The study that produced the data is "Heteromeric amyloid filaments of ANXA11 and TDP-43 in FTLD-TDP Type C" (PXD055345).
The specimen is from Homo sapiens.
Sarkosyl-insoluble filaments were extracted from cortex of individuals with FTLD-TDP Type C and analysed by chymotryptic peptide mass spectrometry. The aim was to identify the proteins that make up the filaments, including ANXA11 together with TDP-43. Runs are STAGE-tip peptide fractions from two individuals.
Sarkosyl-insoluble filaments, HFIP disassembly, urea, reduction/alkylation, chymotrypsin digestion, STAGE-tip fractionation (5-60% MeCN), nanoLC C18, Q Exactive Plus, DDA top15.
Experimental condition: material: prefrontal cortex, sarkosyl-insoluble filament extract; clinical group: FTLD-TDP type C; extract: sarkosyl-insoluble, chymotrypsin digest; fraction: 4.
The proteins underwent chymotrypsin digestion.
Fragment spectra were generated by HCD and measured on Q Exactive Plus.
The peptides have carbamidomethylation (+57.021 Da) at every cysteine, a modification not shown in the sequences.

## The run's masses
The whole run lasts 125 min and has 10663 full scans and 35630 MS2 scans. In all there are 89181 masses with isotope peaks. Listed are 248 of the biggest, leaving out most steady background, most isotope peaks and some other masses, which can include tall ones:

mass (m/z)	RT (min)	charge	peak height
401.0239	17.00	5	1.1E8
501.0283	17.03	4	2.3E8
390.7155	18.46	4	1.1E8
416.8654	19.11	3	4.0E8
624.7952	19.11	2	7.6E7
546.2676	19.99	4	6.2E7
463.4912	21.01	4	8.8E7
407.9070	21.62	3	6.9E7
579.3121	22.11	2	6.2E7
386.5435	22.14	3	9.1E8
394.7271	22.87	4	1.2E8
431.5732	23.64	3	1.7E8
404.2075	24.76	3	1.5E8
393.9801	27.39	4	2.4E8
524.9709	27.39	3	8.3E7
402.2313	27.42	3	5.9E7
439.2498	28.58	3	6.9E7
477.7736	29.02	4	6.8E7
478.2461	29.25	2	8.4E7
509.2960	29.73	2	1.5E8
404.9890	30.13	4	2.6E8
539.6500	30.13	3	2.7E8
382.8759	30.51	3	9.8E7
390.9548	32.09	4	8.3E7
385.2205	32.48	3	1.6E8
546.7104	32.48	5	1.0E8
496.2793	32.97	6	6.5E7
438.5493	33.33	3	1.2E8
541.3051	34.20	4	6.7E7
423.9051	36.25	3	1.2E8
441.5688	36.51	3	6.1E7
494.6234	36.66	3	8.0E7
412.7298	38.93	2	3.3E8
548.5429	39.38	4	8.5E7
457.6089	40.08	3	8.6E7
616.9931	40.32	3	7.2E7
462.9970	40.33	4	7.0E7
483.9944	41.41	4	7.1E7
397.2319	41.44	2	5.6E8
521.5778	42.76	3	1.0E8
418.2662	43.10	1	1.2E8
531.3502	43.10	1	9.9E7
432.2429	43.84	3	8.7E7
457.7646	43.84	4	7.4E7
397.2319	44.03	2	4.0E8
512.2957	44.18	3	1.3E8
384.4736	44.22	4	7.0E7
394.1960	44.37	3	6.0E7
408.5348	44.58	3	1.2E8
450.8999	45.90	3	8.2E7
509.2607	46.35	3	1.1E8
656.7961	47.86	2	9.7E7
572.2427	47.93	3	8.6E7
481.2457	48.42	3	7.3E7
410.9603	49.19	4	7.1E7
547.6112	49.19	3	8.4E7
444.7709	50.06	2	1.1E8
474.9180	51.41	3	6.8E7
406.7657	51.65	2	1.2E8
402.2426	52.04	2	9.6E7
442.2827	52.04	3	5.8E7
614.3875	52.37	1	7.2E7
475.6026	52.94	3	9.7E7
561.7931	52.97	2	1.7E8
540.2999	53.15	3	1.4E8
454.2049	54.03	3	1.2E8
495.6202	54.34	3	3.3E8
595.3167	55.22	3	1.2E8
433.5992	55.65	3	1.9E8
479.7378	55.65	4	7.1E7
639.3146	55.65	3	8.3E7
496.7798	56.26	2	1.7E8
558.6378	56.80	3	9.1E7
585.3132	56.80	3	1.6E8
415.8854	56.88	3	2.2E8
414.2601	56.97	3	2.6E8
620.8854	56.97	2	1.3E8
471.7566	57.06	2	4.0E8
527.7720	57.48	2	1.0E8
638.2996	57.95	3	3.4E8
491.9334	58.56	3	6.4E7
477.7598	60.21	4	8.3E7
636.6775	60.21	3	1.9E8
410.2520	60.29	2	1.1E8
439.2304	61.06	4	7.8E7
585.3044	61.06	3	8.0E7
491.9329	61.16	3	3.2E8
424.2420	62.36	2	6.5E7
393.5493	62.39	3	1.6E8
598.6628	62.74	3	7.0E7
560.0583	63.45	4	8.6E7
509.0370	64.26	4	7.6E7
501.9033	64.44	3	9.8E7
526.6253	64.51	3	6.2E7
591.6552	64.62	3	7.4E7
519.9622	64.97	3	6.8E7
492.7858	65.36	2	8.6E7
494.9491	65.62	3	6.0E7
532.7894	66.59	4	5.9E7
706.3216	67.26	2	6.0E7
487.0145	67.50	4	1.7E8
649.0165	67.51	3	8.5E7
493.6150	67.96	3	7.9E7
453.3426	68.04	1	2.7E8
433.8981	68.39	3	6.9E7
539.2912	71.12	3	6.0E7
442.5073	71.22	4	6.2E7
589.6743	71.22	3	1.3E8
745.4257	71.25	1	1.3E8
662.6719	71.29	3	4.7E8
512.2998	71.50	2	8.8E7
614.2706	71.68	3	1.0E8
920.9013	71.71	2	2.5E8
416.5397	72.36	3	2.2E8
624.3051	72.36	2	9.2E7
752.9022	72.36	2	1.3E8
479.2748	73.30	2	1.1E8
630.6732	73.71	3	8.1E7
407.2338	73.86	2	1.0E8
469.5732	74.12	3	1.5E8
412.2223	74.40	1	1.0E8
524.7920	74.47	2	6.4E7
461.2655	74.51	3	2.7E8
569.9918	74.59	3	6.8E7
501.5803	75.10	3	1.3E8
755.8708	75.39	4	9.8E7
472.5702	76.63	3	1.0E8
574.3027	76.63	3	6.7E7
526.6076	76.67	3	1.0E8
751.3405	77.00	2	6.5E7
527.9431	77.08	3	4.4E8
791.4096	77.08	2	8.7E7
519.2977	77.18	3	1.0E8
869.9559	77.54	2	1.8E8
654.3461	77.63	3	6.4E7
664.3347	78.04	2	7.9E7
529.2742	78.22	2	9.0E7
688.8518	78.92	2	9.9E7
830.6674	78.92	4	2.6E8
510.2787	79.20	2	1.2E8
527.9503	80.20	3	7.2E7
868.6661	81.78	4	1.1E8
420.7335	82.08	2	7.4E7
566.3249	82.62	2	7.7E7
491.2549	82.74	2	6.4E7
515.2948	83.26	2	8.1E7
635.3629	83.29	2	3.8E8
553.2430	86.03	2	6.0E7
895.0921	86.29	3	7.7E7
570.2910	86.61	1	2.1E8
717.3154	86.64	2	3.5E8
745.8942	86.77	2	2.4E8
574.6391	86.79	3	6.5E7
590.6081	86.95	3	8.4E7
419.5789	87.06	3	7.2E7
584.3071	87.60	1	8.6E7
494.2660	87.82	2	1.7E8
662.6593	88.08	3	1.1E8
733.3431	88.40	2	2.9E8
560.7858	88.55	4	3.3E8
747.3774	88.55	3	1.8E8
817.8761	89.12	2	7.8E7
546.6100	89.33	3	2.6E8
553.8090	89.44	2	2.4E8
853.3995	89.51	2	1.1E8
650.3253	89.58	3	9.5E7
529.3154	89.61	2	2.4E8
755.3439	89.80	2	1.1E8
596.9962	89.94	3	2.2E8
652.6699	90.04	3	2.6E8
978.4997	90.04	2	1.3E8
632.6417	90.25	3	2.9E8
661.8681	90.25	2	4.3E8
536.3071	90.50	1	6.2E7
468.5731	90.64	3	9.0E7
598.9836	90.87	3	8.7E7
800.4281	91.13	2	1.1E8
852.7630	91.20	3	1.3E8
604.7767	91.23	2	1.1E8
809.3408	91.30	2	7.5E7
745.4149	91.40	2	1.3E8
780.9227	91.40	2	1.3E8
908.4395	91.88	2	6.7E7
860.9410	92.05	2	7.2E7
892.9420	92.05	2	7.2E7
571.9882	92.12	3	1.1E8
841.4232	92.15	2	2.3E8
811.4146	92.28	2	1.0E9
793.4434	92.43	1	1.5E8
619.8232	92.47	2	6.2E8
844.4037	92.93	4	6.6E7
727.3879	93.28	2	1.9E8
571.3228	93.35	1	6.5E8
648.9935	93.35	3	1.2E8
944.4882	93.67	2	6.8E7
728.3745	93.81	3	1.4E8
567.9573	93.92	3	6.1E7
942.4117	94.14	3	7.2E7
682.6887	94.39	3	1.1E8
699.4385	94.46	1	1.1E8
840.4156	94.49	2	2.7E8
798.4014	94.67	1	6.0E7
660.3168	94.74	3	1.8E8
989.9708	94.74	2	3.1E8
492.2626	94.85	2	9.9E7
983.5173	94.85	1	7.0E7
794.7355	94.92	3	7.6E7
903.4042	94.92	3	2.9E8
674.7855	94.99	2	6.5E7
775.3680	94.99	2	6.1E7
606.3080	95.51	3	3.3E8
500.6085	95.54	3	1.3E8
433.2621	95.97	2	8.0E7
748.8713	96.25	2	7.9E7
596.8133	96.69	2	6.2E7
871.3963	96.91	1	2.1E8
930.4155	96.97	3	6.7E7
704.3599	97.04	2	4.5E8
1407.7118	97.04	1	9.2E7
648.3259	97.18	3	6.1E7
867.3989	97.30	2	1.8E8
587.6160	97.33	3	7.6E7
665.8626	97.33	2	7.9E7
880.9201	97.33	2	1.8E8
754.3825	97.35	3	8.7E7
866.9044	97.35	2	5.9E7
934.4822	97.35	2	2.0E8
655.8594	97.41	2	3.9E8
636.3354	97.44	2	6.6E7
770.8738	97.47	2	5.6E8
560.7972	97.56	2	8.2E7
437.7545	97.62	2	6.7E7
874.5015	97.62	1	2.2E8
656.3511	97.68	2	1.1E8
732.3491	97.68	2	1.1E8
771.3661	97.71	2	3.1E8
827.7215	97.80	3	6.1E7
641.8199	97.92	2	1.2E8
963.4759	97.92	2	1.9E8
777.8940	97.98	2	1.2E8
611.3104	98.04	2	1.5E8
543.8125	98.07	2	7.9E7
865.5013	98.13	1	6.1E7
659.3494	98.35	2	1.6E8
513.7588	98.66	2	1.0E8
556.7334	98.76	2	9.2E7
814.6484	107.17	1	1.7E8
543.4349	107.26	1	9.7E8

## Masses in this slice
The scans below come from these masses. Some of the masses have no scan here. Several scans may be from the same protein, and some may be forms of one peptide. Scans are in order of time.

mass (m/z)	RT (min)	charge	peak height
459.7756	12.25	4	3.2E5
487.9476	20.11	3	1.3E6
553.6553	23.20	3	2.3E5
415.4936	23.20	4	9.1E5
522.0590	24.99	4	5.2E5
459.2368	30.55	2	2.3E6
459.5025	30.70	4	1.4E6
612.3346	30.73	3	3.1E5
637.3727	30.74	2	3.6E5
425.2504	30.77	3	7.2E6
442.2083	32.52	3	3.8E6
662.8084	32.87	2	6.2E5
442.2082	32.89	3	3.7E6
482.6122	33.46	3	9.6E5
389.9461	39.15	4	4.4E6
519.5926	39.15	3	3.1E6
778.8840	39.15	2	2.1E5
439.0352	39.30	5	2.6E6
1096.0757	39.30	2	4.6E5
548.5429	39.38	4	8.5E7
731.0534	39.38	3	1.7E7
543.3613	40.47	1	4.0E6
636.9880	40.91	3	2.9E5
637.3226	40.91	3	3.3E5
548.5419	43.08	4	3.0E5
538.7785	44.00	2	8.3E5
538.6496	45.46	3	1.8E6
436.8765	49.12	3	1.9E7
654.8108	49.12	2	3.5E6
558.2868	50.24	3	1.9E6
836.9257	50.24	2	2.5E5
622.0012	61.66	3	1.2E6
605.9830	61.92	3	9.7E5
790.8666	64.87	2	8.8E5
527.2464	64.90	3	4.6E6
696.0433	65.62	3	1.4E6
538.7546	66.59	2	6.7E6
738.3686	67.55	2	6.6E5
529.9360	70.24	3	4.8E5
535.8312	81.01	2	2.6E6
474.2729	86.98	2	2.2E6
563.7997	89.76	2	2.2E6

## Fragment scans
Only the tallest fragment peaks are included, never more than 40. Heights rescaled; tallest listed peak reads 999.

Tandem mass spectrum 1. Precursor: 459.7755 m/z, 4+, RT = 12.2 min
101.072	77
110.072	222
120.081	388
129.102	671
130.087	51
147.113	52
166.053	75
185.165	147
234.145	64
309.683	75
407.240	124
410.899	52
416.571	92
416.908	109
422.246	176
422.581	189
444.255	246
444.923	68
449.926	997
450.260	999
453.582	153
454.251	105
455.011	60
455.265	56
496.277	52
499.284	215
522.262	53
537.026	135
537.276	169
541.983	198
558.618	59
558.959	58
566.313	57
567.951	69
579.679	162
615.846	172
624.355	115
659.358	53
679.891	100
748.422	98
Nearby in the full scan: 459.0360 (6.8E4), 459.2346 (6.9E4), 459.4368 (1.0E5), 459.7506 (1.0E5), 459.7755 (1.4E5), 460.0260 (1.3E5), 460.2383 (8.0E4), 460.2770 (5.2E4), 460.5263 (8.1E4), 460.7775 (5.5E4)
Fragment ions: Imm-Q at 101.072, Imm-H at 110.072, y1-H2O at 129.102, y1-NH3 at 130.087, y1 at 147.113, a2 at 185.165, y2 at 234.145, y11+++ at 410.899, y13+++ at 499.284, y14+++ at 541.983, y10++ at 566.313, y15+++ at 579.679, y11++ at 615.846, y12++ at 679.891, y13++ at 748.422
Top candidate: VLKHKVAQKREDAVSK
ID confidence: near certain, 99%

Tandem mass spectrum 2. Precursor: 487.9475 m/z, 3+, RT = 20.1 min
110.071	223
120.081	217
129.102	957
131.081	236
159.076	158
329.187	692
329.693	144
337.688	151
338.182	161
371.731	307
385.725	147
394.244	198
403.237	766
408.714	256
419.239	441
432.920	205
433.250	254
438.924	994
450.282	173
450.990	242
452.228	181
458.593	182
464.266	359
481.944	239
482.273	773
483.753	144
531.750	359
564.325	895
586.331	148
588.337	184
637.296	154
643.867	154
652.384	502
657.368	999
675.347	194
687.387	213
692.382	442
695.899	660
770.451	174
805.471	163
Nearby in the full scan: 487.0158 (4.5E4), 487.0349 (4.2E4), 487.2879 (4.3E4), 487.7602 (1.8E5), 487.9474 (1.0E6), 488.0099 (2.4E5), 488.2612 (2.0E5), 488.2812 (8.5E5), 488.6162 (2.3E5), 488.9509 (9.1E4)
Fragment ions: Imm-F at 120.081, a2 at 131.081, b2 at 159.076, b6++ at 329.187, y5-NH3++ at 338.182, y6++ at 403.237, y3 at 450.282, y11+++ at 464.266, parent-H2O+++ at 481.944, parent-NH3+++ at 482.273, y4 at 564.325, y9++ at 588.337, y10-NH3++ at 643.867, y10++ at 652.384, b6 at 657.368, y11-NH3++ at 687.387, y5 at 692.382, y11++ at 695.899, b7 at 770.451, y6 at 805.471
Top candidate: ASKRVDIQNKRF
ID confidence: near certain, 99%

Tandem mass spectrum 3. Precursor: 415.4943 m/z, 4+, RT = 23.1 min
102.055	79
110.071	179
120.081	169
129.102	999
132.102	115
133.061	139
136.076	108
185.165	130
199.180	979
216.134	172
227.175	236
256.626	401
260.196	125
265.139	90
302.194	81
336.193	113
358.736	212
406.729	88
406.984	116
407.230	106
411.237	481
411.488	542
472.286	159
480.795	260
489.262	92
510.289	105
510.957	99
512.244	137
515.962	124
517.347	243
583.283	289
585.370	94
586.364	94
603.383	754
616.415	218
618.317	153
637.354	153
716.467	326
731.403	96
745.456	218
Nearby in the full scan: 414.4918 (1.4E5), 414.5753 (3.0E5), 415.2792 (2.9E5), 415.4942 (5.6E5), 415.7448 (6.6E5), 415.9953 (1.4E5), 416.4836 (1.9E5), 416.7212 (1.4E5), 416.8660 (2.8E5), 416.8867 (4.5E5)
Fragment ions: Imm-E at 102.055, y1 at 132.102, b4-NH3++ at 256.626, y2 at 260.196, b4++ at 265.139, parent-NH3++++ at 411.237, parent-NH3++++ 13C at 411.488, y8-NH3++ at 472.286, y8++ at 480.795, y13+++ at 510.957, b4-NH3 at 512.244, y4 at 517.347, b5-NH3 at 583.283, y5 at 616.415, y6 at 745.456
Top candidate: KREDAVSKEVTRKL
ID confidence: near certain, 99%

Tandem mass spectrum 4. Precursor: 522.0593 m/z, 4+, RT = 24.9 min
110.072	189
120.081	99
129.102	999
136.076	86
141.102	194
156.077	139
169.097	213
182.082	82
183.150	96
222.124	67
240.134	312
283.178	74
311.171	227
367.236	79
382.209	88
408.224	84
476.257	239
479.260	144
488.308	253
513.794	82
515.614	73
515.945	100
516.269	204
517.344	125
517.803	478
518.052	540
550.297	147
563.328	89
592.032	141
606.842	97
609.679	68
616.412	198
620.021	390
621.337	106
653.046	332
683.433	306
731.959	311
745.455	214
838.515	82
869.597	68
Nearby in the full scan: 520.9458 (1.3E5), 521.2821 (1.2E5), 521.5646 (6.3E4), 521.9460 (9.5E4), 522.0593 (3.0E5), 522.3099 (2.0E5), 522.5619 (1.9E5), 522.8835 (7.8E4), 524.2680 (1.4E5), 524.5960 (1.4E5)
Against scan 3, this peptide measures about 426.26 Da heavier. Recurring here: that scan's y4, y5 and y6. Moved by the same mass, divided by the ion's charge: that scan's y13+++ to 653.046 (y17+++ here).
Fragment ions: b3-H2O++ at 141.102, b9++ at 513.794, y4 at 517.344, parent-NH3++++ at 517.803, parent-NH3++++ 13C at 518.052, b10++ at 563.328, b11++ at 606.842, y5 at 616.412, y16+++ at 620.021, y17+++ at 653.046, y6 at 745.455
Top candidate: KVAQKREDAVSKEVTRKL
ID confidence: very likely, 90%

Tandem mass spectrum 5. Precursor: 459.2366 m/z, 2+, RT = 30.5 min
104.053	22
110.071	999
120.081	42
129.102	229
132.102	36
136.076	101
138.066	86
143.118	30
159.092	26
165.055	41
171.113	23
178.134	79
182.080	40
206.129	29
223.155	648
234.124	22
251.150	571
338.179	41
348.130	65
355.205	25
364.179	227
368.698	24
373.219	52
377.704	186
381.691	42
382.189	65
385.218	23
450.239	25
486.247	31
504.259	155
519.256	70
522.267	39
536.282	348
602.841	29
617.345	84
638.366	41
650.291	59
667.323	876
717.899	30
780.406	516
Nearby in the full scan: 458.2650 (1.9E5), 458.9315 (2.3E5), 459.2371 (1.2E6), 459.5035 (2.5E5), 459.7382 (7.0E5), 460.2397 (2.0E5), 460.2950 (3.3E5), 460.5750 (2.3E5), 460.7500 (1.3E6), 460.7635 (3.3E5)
Fragment ions: Imm-M at 104.053, Imm-H at 110.071, Imm-Y at 136.076, y1 at 182.080, a2 at 223.155, b2 at 251.150, y2 at 338.179, int. PTR at 355.205, b3-H2O at 364.179, b6++ at 368.698, b3 at 382.189, int. MPTR at 486.247, y4-NH3 at 519.256, y4 at 536.282, y5-NH3 at 650.291, y5 at 667.323, y6 at 780.406
Top candidate: HLMPTRY
ID confidence: near certain, 99%

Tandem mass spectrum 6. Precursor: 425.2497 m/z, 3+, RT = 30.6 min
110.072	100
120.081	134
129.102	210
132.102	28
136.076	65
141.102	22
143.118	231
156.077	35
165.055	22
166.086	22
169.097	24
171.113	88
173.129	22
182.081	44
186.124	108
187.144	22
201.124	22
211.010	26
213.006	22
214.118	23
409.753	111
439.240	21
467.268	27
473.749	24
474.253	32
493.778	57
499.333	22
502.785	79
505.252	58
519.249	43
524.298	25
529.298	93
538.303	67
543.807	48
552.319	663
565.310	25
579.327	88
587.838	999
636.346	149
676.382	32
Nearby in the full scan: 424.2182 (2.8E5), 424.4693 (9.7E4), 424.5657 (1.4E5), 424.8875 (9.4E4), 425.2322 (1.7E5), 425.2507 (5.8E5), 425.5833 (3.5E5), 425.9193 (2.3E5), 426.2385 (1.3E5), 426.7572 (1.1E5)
Fragment ions: Imm-Y at 136.076, a2 at 143.118, b2 at 171.113, y6++ at 409.753, y7++ at 467.268, y4 at 499.333, y9-NH3++ at 543.807, y9++ at 552.319, y10-NH3++ at 579.327, y10++ at 587.838
Top candidate: VAGIDRYPRKV
ID confidence: near certain, 99%

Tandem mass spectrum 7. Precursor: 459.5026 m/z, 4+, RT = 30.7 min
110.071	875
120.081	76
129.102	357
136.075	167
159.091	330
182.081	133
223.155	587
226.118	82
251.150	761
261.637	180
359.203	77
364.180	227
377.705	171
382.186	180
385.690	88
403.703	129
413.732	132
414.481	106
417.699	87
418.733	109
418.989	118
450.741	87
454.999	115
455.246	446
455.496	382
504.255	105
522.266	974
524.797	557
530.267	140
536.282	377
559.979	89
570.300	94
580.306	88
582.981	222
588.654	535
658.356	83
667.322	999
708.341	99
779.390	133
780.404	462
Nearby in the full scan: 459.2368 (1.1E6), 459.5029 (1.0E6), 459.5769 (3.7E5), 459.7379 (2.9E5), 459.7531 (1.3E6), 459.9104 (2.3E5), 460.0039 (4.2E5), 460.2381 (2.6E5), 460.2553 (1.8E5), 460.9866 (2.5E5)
Fragment ions: Imm-Y at 136.075, y1 at 182.081, b7-NH3++ at 385.690, parent-H2O++++ at 454.999, parent-NH3++++ at 455.246, parent-NH3++++ 13C at 455.496, y8++ at 524.797, b5 at 530.267, y14+++ at 588.654, b6 at 658.356
Top candidate: ASRTNKEIRDINRVY
ID confidence: near certain, 99%

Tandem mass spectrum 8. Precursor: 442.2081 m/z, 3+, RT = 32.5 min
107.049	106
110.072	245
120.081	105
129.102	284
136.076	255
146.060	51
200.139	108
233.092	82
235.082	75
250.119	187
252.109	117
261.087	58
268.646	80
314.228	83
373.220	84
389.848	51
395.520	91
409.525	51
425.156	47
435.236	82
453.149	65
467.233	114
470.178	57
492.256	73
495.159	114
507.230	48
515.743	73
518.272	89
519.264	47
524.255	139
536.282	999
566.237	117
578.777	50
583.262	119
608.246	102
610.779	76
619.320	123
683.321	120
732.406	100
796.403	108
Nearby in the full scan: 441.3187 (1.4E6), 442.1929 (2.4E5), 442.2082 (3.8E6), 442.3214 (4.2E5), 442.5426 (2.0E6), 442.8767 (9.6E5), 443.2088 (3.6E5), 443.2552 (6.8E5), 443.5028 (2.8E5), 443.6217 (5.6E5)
Fragment ions: Imm-H at 110.072, Imm-Y at 136.076, a2 at 250.119, int. NH at 252.109, b2-NH3 at 261.087, y4++ at 268.646, y7-CH4SO++ at 435.236, y7++ at 467.233, y8-CH4SO++ at 492.256, y8-NH3++ at 515.743, y4-H2O at 518.272, y8++ at 524.255, y4 at 536.282, y5-CH4SO at 619.320, y5 at 683.321, y6-CH4SO at 732.406, y6 at 796.403
Top candidate: NYNHLM(+15.99)PTRY
ID confidence: near certain, 99%

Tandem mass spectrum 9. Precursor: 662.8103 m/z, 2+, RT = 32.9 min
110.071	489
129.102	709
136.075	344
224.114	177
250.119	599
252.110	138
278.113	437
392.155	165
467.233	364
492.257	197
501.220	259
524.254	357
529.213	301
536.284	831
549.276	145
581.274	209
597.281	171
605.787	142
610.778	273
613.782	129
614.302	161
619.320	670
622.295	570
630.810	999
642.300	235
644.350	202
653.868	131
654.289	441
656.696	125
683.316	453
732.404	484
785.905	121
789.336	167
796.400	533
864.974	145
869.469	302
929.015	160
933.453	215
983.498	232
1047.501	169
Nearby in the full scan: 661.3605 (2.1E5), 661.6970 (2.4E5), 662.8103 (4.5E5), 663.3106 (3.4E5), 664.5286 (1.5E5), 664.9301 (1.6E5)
Same neutral mass as scan 8, in a different charge state and at about the same time. The peaks in common include that scan's y4, y5, y6, y7++ and y8++.
Fragment ions: Imm-H at 110.071, Imm-Y at 136.075, int. NH-CO at 224.114, a2 at 250.119, int. NH at 252.110, b2 at 278.113, b3 at 392.155, y7++ at 467.233, y8-CH4SO++ at 492.257, a4 at 501.220, y8++ at 524.254, b4 at 529.213, y4 at 536.284, y9-NH3++ at 597.281, y9++ at 605.787, a5 at 614.302, y5-CH4SO at 619.320, parent-CH4SO++ at 630.810, b5 at 642.300, parent-NH3++ at 654.289, y5 at 683.316, y6-CH4SO at 732.404, b6 at 789.336, y6 at 796.400, y7 at 933.453, y8-CH4SO at 983.498, y8 at 1047.501
Top candidate: NYNHLM(+15.99)PTRY
ID confidence: near certain, 99%

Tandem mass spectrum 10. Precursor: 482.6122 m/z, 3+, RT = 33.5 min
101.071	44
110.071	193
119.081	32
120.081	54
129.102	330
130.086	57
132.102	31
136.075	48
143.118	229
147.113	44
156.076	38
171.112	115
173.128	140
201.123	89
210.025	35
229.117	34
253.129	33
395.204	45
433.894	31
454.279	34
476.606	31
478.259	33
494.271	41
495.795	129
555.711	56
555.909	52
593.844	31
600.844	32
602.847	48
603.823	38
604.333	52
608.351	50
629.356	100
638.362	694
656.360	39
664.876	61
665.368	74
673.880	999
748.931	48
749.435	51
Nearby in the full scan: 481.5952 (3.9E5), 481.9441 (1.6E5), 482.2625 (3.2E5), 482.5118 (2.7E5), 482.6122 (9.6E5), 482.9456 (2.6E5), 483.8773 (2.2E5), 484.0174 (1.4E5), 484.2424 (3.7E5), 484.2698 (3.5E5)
Relative to scan 6, this peptide measures about 172.09 Da heavier. The peaks in common include that scan's b2. Shifted by that mass, divided by the ion's charge: scan 6's y6++ to 495.795 (y8++ here), y9++ to 638.362 (y11++ here), y10++ to 673.880 (y12++ here).
Fragment ions: Imm-Y at 136.075, a2 at 143.118, b2 at 171.112, y4-NH3++ at 201.123, int. ID at 229.117, parent-H2O+++ at 476.606, y8++ at 495.795, y10-H2O++ at 600.844, y11-H2O++ at 629.356, y11++ at 638.362, y12-H2O++ at 664.876, y12-NH3++ at 665.368, y12++ at 673.880
Top candidate: VAGIDRYPRKVTA
ID confidence: very likely, 90%

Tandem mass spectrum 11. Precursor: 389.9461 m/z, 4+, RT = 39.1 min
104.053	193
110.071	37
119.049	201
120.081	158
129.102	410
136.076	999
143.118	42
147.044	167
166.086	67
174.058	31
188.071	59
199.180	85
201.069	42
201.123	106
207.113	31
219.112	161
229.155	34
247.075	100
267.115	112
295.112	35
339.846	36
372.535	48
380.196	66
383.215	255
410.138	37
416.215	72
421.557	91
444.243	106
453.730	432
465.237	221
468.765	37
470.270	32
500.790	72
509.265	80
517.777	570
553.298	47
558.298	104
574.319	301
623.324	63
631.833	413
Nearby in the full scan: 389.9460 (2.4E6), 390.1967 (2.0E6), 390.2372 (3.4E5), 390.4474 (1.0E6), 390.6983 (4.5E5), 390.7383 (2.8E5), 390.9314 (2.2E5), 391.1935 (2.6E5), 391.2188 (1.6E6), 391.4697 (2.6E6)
Fragment ions: Imm-M at 104.053, Imm-F at 120.081, Imm-Y at 136.076, y1 at 166.086, int. MD at 247.075, a2 at 267.115, b2 at 295.112, y9+++ at 383.215, b3 at 410.138, y10+++ at 421.557, y7++ at 453.730, y11+++ at 465.237, y8-NH3++ at 509.265, y8++ at 517.777, y9++ at 574.319, y10-NH3++ at 623.324, y10++ at 631.833
Top candidate: YMDLKENQRGRF
ID confidence: near certain, 99%

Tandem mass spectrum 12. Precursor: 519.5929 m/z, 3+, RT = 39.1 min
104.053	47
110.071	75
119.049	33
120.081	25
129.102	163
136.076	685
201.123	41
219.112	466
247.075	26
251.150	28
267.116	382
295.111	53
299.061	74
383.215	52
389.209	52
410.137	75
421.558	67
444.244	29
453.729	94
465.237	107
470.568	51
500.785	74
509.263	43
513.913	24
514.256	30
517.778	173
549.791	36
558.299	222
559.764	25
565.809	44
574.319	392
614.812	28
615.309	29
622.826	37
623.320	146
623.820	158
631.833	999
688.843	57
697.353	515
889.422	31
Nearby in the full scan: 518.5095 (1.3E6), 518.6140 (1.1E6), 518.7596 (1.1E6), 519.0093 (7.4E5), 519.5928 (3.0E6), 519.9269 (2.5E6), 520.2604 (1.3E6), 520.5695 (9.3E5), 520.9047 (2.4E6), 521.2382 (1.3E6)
The same neutral mass as scan 11, in a different charge state and at about the same time. Recurring here: that scan's b3, y7++, y8++, y9++, y9+++, y10++, y10+++ and y11+++.
Fragment ions: Imm-M at 104.053, Imm-F at 120.081, Imm-Y at 136.076, int. MD at 247.075, a2 at 267.116, b2 at 295.111, y9+++ at 383.215, y6++ at 389.209, b3 at 410.137, y10+++ at 421.558, y7++ at 453.729, y11+++ at 465.237, y8-NH3++ at 509.263, parent-NH3+++ at 513.913, y8++ at 517.778, y9-NH3++ at 565.809, y9++ at 574.319, y10-H2O++ at 622.826, y10-NH3++ at 623.320, y10-NH3++ 13C at 623.820, y10++ at 631.833, y11-NH3++ at 688.843, y11++ at 697.353, y7-NH3 at 889.422
Top candidate: YMDLKENQRGRF
ID confidence: near certain, 99%

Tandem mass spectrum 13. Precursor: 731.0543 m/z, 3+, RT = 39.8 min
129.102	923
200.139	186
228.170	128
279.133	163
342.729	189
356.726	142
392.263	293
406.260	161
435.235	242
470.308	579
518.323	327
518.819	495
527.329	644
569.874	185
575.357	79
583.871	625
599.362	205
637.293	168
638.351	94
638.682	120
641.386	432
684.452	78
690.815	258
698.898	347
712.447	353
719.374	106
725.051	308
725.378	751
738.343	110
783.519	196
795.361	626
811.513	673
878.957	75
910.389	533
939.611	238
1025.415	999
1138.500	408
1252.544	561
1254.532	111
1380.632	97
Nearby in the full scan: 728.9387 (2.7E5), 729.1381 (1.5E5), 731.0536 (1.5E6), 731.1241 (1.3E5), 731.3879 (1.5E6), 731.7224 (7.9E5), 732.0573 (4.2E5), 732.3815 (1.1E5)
Fragment ions: int. KA at 200.139, int. VK at 228.170, y2 at 279.133, b7++ at 356.726, b8++ at 406.260, y3 at 435.235, b9++ at 470.308, b10-H2O++ at 518.323, b10-NH3++ at 518.819, b10++ at 527.329, b11-NH3++ at 575.357, b11++ at 583.871, b6 at 599.362, y5 at 637.293, b12++ at 641.386, a7 at 684.452, y12++ at 690.815, b13++ at 698.898, b7 at 712.447, parent-H2O+++ at 725.051, parent-NH3+++ at 725.378, y6 at 738.343, a8 at 783.519, y7 at 795.361, b8 at 811.513, b17++ at 878.957, y8 at 910.389, b9 at 939.611, y9 at 1025.415, y10 at 1138.500, y11 at 1252.544, y12 at 1380.632
Top candidate: SGRKAVIVKNIDDGTSDRPY
ID confidence: near certain, 99%

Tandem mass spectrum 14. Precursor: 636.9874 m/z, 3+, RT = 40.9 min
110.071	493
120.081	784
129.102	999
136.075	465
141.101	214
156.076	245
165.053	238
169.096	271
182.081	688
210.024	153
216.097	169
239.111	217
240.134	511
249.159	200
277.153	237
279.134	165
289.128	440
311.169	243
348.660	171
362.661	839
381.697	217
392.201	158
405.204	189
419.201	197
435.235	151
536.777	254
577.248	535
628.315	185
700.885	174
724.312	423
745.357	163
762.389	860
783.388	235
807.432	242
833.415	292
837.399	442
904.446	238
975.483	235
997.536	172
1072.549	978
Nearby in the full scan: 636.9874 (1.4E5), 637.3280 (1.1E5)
Fragment ions: Imm-H at 110.071, Imm-F at 120.081, Imm-Y at 136.075, int. PA-CO at 141.101, int. PA at 169.096, y1 at 182.081, b2 at 239.111, int. PAA at 240.134, b6++ at 289.128, int. PAAA at 311.169, b7++ at 362.661, y6++ at 381.697, b8++ at 419.201, y10++ at 536.777, b6 at 577.248, b7 at 724.312, y6-NH3 at 745.357, y6 at 762.389, y7 at 833.415, b8 at 837.399, y8 at 904.446, y9 at 975.483, y10 at 1072.549
Top candidate: THSGGHFIPAAAPQRQAY
ID confidence: near certain, 99%

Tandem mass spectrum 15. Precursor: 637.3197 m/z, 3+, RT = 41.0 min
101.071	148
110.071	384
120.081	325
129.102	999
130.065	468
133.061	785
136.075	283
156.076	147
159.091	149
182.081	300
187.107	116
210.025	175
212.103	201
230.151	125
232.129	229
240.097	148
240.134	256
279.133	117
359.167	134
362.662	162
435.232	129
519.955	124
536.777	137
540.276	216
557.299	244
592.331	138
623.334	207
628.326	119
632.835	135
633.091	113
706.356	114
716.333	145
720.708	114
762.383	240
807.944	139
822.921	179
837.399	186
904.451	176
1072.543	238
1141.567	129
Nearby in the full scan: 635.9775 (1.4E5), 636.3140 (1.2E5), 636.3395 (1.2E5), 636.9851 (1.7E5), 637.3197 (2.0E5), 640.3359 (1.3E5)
Fragment ions: Imm-Q at 101.071, Imm-H at 110.071, Imm-F at 120.081, Imm-Y at 136.075, y1 at 182.081, int. PAA at 240.134, b7++ at 362.662, y10++ at 536.777, y6 at 762.383, b8 at 837.399, y8 at 904.451, y10 at 1072.543
Top candidate: THSGGHFIPAAAPQRQAY at M+1
ID confidence: very likely, 90%

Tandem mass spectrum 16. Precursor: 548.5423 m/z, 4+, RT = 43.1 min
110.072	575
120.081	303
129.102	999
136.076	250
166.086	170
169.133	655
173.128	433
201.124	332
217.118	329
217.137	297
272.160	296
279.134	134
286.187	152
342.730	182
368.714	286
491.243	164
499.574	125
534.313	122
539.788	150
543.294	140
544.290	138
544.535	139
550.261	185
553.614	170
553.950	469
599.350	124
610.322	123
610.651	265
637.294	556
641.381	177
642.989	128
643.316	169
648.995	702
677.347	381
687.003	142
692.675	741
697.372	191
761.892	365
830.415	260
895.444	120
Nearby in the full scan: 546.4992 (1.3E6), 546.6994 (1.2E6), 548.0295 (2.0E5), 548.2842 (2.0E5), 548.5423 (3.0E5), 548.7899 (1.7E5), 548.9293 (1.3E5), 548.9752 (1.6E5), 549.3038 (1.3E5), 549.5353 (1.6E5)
The same neutral mass as scan 13, in a different charge state, but 3 min later. Shared peaks include that scan's b12++, y2 and y5.
Fragment ions: Imm-Y at 136.076, y2 at 279.134, parent-NH3++++ at 544.290, y4 at 550.261, y5 at 637.294, b12++ at 641.381
Top candidate: SGRKAVIVKNIDDGTSDRPY
ID confidence: toss-up, 60%

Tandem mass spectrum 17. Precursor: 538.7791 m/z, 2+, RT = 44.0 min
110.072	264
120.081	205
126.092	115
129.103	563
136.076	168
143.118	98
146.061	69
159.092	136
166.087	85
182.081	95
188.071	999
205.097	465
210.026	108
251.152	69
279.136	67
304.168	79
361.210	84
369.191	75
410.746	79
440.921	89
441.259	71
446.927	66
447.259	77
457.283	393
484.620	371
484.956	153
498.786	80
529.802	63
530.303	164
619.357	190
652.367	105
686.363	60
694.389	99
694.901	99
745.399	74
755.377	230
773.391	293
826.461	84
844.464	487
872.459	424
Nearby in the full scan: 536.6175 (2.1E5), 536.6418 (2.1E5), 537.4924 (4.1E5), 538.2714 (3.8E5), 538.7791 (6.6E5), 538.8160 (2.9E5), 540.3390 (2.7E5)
Fragment ions: Imm-W at 159.092, y1 at 205.097, y2 at 304.168, b7 at 686.363, a8 at 745.399, b8-H2O at 755.377, b8 at 773.391, a9 at 844.464, b9 at 872.459
Top candidate: GARVTNSSVW
ID confidence: very likely, 90%

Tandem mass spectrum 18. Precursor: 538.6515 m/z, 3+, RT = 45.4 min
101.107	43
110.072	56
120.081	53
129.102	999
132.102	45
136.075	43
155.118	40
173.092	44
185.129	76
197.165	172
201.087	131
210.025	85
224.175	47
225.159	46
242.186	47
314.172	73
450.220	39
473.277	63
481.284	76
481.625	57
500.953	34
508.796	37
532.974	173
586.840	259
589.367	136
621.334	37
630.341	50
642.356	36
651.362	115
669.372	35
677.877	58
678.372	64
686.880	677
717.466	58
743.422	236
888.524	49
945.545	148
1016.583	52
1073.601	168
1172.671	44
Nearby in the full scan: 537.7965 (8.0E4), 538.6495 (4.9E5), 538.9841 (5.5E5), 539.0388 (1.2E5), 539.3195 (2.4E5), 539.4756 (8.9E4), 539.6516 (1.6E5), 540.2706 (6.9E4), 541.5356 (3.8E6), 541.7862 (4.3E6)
Fragment ions: a1 at 101.107, y1 at 132.102, int. AE-CO at 173.092, int. IA at 185.129, int. AE at 201.087, b2-H2O at 224.175, b2-NH3 at 225.159, b2 at 242.186, int. IAE at 314.172, y9++ at 473.277, y10++ at 508.796, parent-NH3+++ at 532.974, y12++ at 586.840, y5 at 589.367, y13-H2O++ at 642.356, y13++ at 651.362, y14-H2O++ at 677.877, y14-NH3++ at 678.372, y14++ at 686.880, y6 at 717.466, y15++ at 743.422, y8 at 888.524, y9 at 945.545, y10 at 1016.583, y11 at 1073.601, y12 at 1172.671
Top candidate: KIAEVGAGGNKSRLTL
ID confidence: very likely, 90%

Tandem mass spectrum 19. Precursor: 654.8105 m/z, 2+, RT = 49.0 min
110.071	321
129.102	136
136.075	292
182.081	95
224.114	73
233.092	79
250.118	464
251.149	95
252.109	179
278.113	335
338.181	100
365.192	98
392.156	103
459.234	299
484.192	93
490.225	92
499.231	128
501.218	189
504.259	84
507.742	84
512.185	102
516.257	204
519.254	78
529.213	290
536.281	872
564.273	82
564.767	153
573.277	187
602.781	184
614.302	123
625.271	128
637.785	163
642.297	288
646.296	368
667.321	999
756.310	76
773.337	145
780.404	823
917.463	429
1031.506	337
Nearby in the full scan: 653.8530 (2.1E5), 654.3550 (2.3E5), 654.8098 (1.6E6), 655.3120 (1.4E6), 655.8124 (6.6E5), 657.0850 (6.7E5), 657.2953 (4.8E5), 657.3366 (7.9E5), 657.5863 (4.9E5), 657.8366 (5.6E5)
Compared with scan 8, the neutral mass is about 16.00 Da lighter. The peaks in common include scan 8's y4. Moved by the same mass, divided by the ion's charge: scan 8's y5 to 667.321, y6 to 780.404, y7++ to 459.234, y8++ to 516.257.
Fragment ions: Imm-H at 110.071, Imm-Y at 136.075, y1 at 182.081, int. NH-CO at 224.114, a2 at 250.118, int. HL at 251.149, int. NH at 252.109, b2 at 278.113, y2 at 338.181, int. NHL at 365.192, b3 at 392.156, y7++ at 459.234, a4 at 501.218, y8-NH3++ at 507.742, b4-NH3 at 512.185, y8++ at 516.257, y4-NH3 at 519.254, b4 at 529.213, y4 at 536.281, b9++ at 564.273, a5 at 614.302, b5-NH3 at 625.271, b5 at 642.297, parent-NH3++ at 646.296, y5 at 667.321, b6-NH3 at 756.310, b6 at 773.337, y6 at 780.404, y7 at 917.463, y8 at 1031.506
Top candidate: NYNHLMPTRY
ID confidence: near certain, 99%

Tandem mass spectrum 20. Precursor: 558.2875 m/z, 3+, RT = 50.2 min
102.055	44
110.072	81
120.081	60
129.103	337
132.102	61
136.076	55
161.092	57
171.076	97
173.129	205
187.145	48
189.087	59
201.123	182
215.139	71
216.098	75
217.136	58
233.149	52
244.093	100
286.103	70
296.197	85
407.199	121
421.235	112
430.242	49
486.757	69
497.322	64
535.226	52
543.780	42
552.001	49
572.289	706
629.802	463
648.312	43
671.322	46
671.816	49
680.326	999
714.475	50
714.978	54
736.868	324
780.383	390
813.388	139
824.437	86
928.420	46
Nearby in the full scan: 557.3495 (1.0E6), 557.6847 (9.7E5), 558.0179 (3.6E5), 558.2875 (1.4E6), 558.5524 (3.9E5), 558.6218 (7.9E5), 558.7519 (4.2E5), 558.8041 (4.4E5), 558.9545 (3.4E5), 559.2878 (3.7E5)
Fragment ions: a2 at 173.129, int. IT-CO at 187.145, b2 at 201.123, int. IT at 215.139, b3-H2O at 296.197, y8++ at 421.235, y4 at 430.242, y9++ at 486.757, y10++ at 543.780, y11++ at 572.289, y12++ at 629.802, y13-H2O++ at 671.322, y13-NH3++ at 671.816, y13++ at 680.326, y14++ at 736.868, y15++ at 780.383, y8-NH3 at 824.437
Top candidate: LSITDGNMPGTRPASR
ID confidence: near certain, 99%

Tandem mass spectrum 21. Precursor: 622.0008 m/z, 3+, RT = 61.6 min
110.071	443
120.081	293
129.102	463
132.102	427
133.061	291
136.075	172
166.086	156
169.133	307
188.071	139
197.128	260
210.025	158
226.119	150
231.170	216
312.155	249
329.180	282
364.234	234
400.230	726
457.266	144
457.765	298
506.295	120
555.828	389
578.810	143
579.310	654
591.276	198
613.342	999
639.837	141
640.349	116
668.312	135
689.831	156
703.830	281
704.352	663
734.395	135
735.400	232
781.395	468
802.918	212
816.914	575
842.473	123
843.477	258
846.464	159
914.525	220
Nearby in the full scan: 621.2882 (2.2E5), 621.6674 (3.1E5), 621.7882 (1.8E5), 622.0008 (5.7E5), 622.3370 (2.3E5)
Fragment ions: Imm-H at 110.071, y1 at 132.102, int. PGA at 226.119, y2 at 231.170, b3 at 364.234, b12++ at 639.837, b13++ at 704.352, b15++ at 781.395, b16++ at 816.914
Top candidate: ILHGGGTVCRVQEPGAVL at M+1
ID confidence: very likely, 90%

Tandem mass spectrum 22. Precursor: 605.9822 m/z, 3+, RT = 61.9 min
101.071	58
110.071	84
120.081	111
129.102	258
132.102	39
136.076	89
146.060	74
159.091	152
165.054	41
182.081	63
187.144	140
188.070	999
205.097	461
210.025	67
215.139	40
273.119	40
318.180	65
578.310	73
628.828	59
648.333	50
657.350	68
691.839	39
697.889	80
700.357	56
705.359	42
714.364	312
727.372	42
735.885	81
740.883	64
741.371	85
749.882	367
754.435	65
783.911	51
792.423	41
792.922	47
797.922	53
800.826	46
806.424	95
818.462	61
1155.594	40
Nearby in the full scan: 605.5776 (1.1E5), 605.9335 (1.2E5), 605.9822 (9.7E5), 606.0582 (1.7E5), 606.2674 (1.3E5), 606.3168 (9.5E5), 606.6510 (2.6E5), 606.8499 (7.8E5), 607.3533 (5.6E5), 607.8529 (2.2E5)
Fragment ions: Imm-W at 159.091, y1 at 205.097, int. TGN at 273.119, y2 at 318.180, b11++ at 578.310, b12++ at 628.828, b13-H2O++ at 648.333, b13++ at 657.350, b14-H2O++ at 705.359, b14++ at 714.364, b15-H2O++ at 740.883, b15-NH3++ at 741.371, b15++ at 749.882, b16-NH3++ at 797.922, b16++ at 806.424, b11 at 1155.594
Top candidate: VKENARSPSSVTGNALW
ID confidence: very likely, 90%

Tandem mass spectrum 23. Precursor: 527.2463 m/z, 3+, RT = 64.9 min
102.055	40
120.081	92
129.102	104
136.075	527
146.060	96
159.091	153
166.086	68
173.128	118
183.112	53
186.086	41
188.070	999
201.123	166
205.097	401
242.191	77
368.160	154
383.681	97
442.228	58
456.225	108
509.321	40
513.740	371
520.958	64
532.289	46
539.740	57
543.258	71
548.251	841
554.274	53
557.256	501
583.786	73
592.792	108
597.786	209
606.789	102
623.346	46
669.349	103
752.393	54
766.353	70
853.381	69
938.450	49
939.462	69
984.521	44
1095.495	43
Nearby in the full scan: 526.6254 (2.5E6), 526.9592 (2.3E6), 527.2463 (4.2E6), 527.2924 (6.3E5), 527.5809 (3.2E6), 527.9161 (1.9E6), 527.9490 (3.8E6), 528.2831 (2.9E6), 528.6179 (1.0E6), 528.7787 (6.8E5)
Fragment ions: Imm-E at 102.055, b2-NH3++ at 120.081, Imm-Y at 136.075, Imm-W at 159.091, int. GQ at 186.086, y1 at 205.097, y2 at 368.160, b7-NH3++ at 383.681, b8++ at 456.225, b9++ at 513.740, b4 at 532.289, b10-H2O++ at 548.251, b10++ at 557.256, b11-H2O++ at 597.786, b11++ at 606.789, b5 at 669.349, b10-H2O at 1095.495
Top candidate: VRFEHGGQDSVYW
ID confidence: near certain, 99%

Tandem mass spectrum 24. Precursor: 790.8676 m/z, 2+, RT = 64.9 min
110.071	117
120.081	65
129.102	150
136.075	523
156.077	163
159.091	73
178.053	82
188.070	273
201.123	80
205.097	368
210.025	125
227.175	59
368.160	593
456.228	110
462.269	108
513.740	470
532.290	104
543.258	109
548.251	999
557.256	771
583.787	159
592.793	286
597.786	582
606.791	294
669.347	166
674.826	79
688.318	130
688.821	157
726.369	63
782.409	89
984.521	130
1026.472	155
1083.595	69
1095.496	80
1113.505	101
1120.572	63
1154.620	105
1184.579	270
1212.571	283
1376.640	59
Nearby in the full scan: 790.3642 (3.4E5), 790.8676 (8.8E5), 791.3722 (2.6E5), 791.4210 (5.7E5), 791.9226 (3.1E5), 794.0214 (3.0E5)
Fragment ions: Imm-H at 110.071, Imm-F at 120.081, Imm-Y at 136.075, Imm-W at 159.091, y1 at 205.097, y2 at 368.160, b8++ at 456.228, b9++ at 513.740, b4 at 532.290, b10-H2O++ at 548.251, b10++ at 557.256, b11-H2O++ at 597.786, b11++ at 606.791, b5 at 669.347, b12++ at 688.318, b12++ 13C at 688.821, b6 at 726.369, b9 at 1026.472, b10-H2O at 1095.496, b10 at 1113.505, a11 at 1184.579, b11 at 1212.571
Top candidate: VRFEHGGQDSVYW at M+1
ID confidence: near certain, 99%

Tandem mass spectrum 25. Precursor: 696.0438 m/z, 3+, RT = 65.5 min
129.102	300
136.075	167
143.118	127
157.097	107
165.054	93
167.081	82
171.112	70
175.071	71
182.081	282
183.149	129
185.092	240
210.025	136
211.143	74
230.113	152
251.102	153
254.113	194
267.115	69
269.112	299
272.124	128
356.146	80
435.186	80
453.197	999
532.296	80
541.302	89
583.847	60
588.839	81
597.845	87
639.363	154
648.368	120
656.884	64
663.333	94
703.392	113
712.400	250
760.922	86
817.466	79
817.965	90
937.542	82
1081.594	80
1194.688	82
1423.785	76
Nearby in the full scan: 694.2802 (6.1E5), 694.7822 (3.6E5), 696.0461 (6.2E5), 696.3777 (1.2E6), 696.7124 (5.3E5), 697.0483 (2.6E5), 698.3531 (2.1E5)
Fragment ions: int. VG-CO at 129.102, Imm-Y at 136.075, a2 at 143.118, int. VG at 157.097, int. PS-H2O at 167.081, b2 at 171.112, int. SS at 175.071, y1 at 182.081, int. PL-CO at 183.149, int. PS at 185.092, int. PL at 211.143, int. TQ at 230.113, y2-H2O at 251.102, int. PSS-H2O at 254.113, y2 at 269.112, int. PSS at 272.124, y3 at 356.146, y4-H2O at 435.186, y4 at 453.197, b12-H2O++ at 532.296, b12++ at 541.302, b13-H2O++ at 588.839, b13++ at 597.845, b14-H2O++ at 639.363, b14++ at 648.368, y6 at 663.333, b15-H2O++ at 703.392, b15++ at 712.400, b16++ at 760.922, b17++ at 817.466, b17++ 13C at 817.965, b10 at 937.542, b12 at 1081.594, b13 at 1194.688, b15 at 1423.785
Top candidate: AVKGPKGEAVGSITQPLPSSY
ID confidence: near certain, 99%

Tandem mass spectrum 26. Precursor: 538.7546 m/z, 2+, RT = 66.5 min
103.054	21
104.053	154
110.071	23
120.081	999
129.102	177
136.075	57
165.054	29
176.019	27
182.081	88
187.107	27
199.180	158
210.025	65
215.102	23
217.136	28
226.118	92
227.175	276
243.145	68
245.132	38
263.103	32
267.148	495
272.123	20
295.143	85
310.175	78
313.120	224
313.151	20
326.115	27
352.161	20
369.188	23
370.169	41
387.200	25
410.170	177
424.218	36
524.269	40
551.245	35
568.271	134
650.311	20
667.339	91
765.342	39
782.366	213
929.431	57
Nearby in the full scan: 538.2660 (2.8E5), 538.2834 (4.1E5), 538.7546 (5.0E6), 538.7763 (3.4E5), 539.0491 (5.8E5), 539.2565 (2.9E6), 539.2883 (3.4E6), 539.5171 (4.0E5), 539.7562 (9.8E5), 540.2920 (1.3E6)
Fragment ions: Imm-F at 120.081, Imm-Y at 136.075, y1 at 182.081, int. DV-CO at 187.107, int. DV at 215.102, int. NK at 243.145, int. FD at 263.103, a2 at 267.148, int. DVG at 272.123, b2 at 295.143, y2 at 310.175, int. GSNK at 387.200, b3 at 410.170, y3 at 424.218, y5-NH3 at 551.245, y5 at 568.271, y6-NH3 at 650.311, y6 at 667.339, y7-NH3 at 765.342, y7 at 782.366, y8 at 929.431
Top candidate: FFDVGSNKY
ID confidence: near certain, 99%

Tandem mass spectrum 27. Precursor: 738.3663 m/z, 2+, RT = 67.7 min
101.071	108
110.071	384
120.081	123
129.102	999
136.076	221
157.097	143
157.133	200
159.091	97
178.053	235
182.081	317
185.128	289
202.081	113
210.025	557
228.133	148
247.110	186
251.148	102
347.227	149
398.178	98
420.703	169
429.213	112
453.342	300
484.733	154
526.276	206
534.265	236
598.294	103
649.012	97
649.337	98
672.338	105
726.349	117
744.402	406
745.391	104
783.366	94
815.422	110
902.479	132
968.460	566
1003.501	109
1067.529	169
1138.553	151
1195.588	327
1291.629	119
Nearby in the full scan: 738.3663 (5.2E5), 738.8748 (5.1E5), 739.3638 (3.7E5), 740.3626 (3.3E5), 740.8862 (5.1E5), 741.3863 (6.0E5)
Fragment ions: Imm-Q at 101.071, Imm-H at 110.071, Imm-Y at 136.076, y1 at 182.081, int. VAG at 228.133, b2 at 251.148, b9++ at 420.703, b10++ at 484.733, b11++ at 534.265, b13++ at 598.294, b7 at 726.349, b8 at 783.366, b10 at 968.460, b11 at 1067.529, b12 at 1138.553, b13 at 1195.588
Top candidate: HLVGTSMGGQVAGVY
ID confidence: very likely, 90%
Competing matches: HLVGSTMGGQVAGVY (long shot, 10%)
The order of two neighbouring residues is in doubt.

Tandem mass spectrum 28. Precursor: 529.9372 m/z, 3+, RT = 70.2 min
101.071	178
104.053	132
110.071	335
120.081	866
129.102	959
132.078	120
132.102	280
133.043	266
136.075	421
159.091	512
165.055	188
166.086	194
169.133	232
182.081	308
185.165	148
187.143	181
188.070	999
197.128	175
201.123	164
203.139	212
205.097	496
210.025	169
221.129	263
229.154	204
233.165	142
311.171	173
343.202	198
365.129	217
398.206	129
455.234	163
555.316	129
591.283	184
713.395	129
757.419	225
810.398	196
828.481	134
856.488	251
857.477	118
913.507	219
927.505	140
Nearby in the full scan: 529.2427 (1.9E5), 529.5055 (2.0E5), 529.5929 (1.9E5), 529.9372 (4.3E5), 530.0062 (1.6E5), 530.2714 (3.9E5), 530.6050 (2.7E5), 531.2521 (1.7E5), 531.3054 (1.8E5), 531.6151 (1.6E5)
Fragment ions: Imm-Q at 101.071, b2++ at 129.102, Imm-C(cam) at 133.043, Imm-W at 159.091, y1 at 205.097, int. PVN at 311.171, y2 at 365.129, int. SPVN at 398.206, b10++ at 555.316, b6 at 713.395, b8 at 913.507
Top candidate: KKDQNVLSPVNCW
ID confidence: near certain, 99%

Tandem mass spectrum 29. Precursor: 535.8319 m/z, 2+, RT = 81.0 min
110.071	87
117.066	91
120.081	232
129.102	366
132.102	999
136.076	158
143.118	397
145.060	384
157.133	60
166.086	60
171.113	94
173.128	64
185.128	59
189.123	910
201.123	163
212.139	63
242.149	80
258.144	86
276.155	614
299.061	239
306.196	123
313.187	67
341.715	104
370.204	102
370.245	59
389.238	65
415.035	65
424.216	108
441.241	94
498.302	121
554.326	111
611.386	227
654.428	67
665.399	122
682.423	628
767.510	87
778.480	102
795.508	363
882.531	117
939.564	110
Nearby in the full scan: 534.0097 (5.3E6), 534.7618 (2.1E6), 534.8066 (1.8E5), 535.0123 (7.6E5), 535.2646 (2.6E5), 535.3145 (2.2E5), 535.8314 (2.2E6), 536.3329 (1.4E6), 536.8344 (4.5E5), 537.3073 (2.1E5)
Fragment ions: int. SG-CO at 117.066, y1 at 132.102, int. SG at 145.060, int. LA-CO at 157.133, y2-H2O at 171.113, int. IS-CO at 173.128, int. LA at 185.128, y2 at 189.123, int. IS at 201.123, int. IQ at 242.149, y3-H2O at 258.144, y3 at 276.155, b5++ at 306.196, int. QLA at 313.187, b6++ at 341.715, b3 at 370.245, y4 at 389.238, b4 at 498.302, b5 at 611.386, a6 at 654.428, b6-NH3 at 665.399, b6 at 682.423, a7 at 767.510, b7-NH3 at 778.480, b7 at 795.508, b8 at 882.531, b9 at 939.564
Top candidate: KIQQLAISGL
ID confidence: near certain, 99%

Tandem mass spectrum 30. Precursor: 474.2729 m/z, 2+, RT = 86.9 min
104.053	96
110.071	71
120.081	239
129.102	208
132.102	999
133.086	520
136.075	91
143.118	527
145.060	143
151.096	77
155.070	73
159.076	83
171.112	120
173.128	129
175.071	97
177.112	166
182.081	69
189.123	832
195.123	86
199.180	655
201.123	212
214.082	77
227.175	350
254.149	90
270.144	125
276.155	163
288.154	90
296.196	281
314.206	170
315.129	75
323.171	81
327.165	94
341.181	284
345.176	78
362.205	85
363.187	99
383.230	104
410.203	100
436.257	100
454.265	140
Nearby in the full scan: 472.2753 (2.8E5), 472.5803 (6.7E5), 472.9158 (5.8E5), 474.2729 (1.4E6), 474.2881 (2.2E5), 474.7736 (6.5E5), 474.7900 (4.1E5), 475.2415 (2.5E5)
Fragment ions: y1 at 132.102, y2-H2O at 171.112, a2 at 173.128, y2 at 189.123, b2 at 201.123, b3-H2O at 270.144, y3 at 276.155, b3 at 288.154, int. LSI-H2O at 296.196, int. LSI at 314.206, y4-H2O at 345.176, y4 at 363.187, b4-H2O at 383.230, b5-H2O at 454.265
Top candidate: SLSIALSSGL
ID confidence: toss-up, 60%
Competing matches: ILSISASSGL (long shot, 30%)
More than one peptide fits the precursor and some of the fragments.

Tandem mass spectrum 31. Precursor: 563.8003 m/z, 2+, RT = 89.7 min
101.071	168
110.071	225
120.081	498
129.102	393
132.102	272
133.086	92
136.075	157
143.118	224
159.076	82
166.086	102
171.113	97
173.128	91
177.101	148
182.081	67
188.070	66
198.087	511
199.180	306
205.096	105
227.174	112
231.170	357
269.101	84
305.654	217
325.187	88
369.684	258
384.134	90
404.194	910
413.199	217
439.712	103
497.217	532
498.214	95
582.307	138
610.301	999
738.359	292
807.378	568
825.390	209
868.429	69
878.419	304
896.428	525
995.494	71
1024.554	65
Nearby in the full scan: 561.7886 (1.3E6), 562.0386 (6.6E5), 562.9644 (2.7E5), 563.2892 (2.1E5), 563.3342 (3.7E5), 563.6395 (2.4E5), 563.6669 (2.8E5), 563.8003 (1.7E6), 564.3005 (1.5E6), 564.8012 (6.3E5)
Fragment ions: Imm-Q at 101.071, Imm-H at 110.071, y1 at 132.102, int. AV-CO at 143.118, int. SA at 159.076, int. AV at 171.113, int. LI-CO at 199.180, int. LI at 227.174, y2 at 231.170, b5++ at 305.654, b6++ at 369.684, b3 at 384.134, b7-H2O++ at 404.194, b7++ at 413.199, b8-H2O++ at 439.712, b4 at 497.217, a5 at 582.307, b5 at 610.301, b6 at 738.359, b7-H2O at 807.378, b7 at 825.390, a8 at 868.429, b8-H2O at 878.419, b8 at 896.428, b9 at 995.494
Top candidate: HMDLIQSAVL
ID confidence: near certain, 99%

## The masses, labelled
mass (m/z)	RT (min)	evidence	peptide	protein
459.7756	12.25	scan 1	VLKHKVAQKREDAVSK	SSR3
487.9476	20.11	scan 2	ASKRVDIQNKRF	PURA
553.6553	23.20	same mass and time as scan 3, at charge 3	KREDAVSKEVTRKL	SSR3
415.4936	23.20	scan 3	KREDAVSKEVTRKL	SSR3
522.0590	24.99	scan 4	KVAQKREDAVSKEVTRKL	SSR3
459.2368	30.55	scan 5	HLMPTRY	RPL27
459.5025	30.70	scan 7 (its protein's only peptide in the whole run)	ASRTNKEIRDINRVY	ANXA1 (rests on one peptide)
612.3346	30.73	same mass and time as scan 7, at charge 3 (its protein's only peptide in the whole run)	ASRTNKEIRDINRVY	ANXA1 (rests on one peptide)
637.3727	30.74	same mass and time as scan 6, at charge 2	VAGIDRYPRKV	RPL27
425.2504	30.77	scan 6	VAGIDRYPRKV	RPL27
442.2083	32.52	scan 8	NYNHLM(+15.99)PTRY	RPL27
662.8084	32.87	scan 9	NYNHLM(+15.99)PTRY	RPL27
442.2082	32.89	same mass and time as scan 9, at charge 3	NYNHLM(+15.99)PTRY	RPL27
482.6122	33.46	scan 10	VAGIDRYPRKVTA	RPL27
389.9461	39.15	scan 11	YMDLKENQRGRF	PURA
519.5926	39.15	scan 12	YMDLKENQRGRF	PURA
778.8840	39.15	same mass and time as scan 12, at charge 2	YMDLKENQRGRF	PURA
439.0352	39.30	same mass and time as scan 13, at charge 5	SGRKAVIVKNIDDGTSDRPY	RPL27
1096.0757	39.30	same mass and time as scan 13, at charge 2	SGRKAVIVKNIDDGTSDRPY	RPL27
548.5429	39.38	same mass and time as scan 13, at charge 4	SGRKAVIVKNIDDGTSDRPY	RPL27
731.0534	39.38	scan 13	SGRKAVIVKNIDDGTSDRPY	RPL27
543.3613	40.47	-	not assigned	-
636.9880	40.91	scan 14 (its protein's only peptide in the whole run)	THSGGHFIPAAAPQRQAY	OVCA2 (rests on one peptide)
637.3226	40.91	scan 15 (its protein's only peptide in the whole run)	THSGGHFIPAAAPQRQAY at M+1	OVCA2 (rests on one peptide)
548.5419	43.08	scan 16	SGRKAVIVKNIDDGTSDRPY (uncertain)	RPL27, if the peptide is right
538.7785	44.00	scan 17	GARVTNSSVW	FBXO2
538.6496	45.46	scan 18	KIAEVGAGGNKSRLTL	PURA
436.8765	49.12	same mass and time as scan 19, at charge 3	NYNHLMPTRY	RPL27
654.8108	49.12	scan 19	NYNHLMPTRY	RPL27
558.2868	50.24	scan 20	LSITDGNMPGTRPASR	MLF2
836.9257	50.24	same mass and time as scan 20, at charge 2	LSITDGNMPGTRPASR	MLF2
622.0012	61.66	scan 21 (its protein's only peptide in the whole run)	ILHGGGTVCRVQEPGAVL at M+1	TERF2IP (rests on one peptide)
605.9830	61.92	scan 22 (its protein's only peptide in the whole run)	VKENARSPSSVTGNALW	TERF2IP (rests on one peptide)
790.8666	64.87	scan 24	VRFEHGGQDSVYW at M+1	FBXO2
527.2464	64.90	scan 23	VRFEHGGQDSVYW	FBXO2
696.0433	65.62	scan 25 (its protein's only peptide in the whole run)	AVKGPKGEAVGSITQPLPSSY	OSBPL8 (rests on one peptide)
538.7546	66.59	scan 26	FFDVGSNKY	PURA
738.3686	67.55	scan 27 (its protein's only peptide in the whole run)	HLVGTSMGGQVAGVY	ABHD6 (rests on one peptide)
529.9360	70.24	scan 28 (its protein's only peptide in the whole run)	KKDQNVLSPVNCW	SRGAP2 (or a close relative) (rests on one peptide)
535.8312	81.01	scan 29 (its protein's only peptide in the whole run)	KIQQLAISGL	AP3M1 (or a close relative) (rests on one peptide)
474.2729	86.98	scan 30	SLSIALSSGL (uncertain)	-
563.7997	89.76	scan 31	HMDLIQSAVL	SSR3

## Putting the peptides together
- Scans 1, 3, 4 and 31: 4 peptides of Translocon-associated protein subunit gamma (SSR3, Q9UNL2). These scans cover residues 52-61 and 83-104 of its 185 residues.
- Scans 2, 11, 12, 18 and 26: 4 peptides of Transcriptional activator protein Pur-alpha (PURA, Q00577). These scans cover residues 62-73, 87-102, 156-167 and 232-240 of its 322 residues.
- Scans 5, 6, 8, 9, 10, 13 and 19: 5 peptides of Large ribosomal subunit protein eL27 (RPL27, P61353). These scans cover residues 19-38, 43-55 and 76-85 of its 136 residues. Scan 16 may belong here too.
- Scans 17, 23 and 24: 2 peptides of F-box only protein 2 (FBXO2, Q9UK22). These scans cover residues 267-279 and 284-293 of its 296 residues.
- Scans 21 and 22: 2 peptides of Telomeric repeat-binding factor 2-interacting protein 1 (TERF2IP, Q9NYB0). These scans cover residues 46-63 and 148-164 of its 399 residues.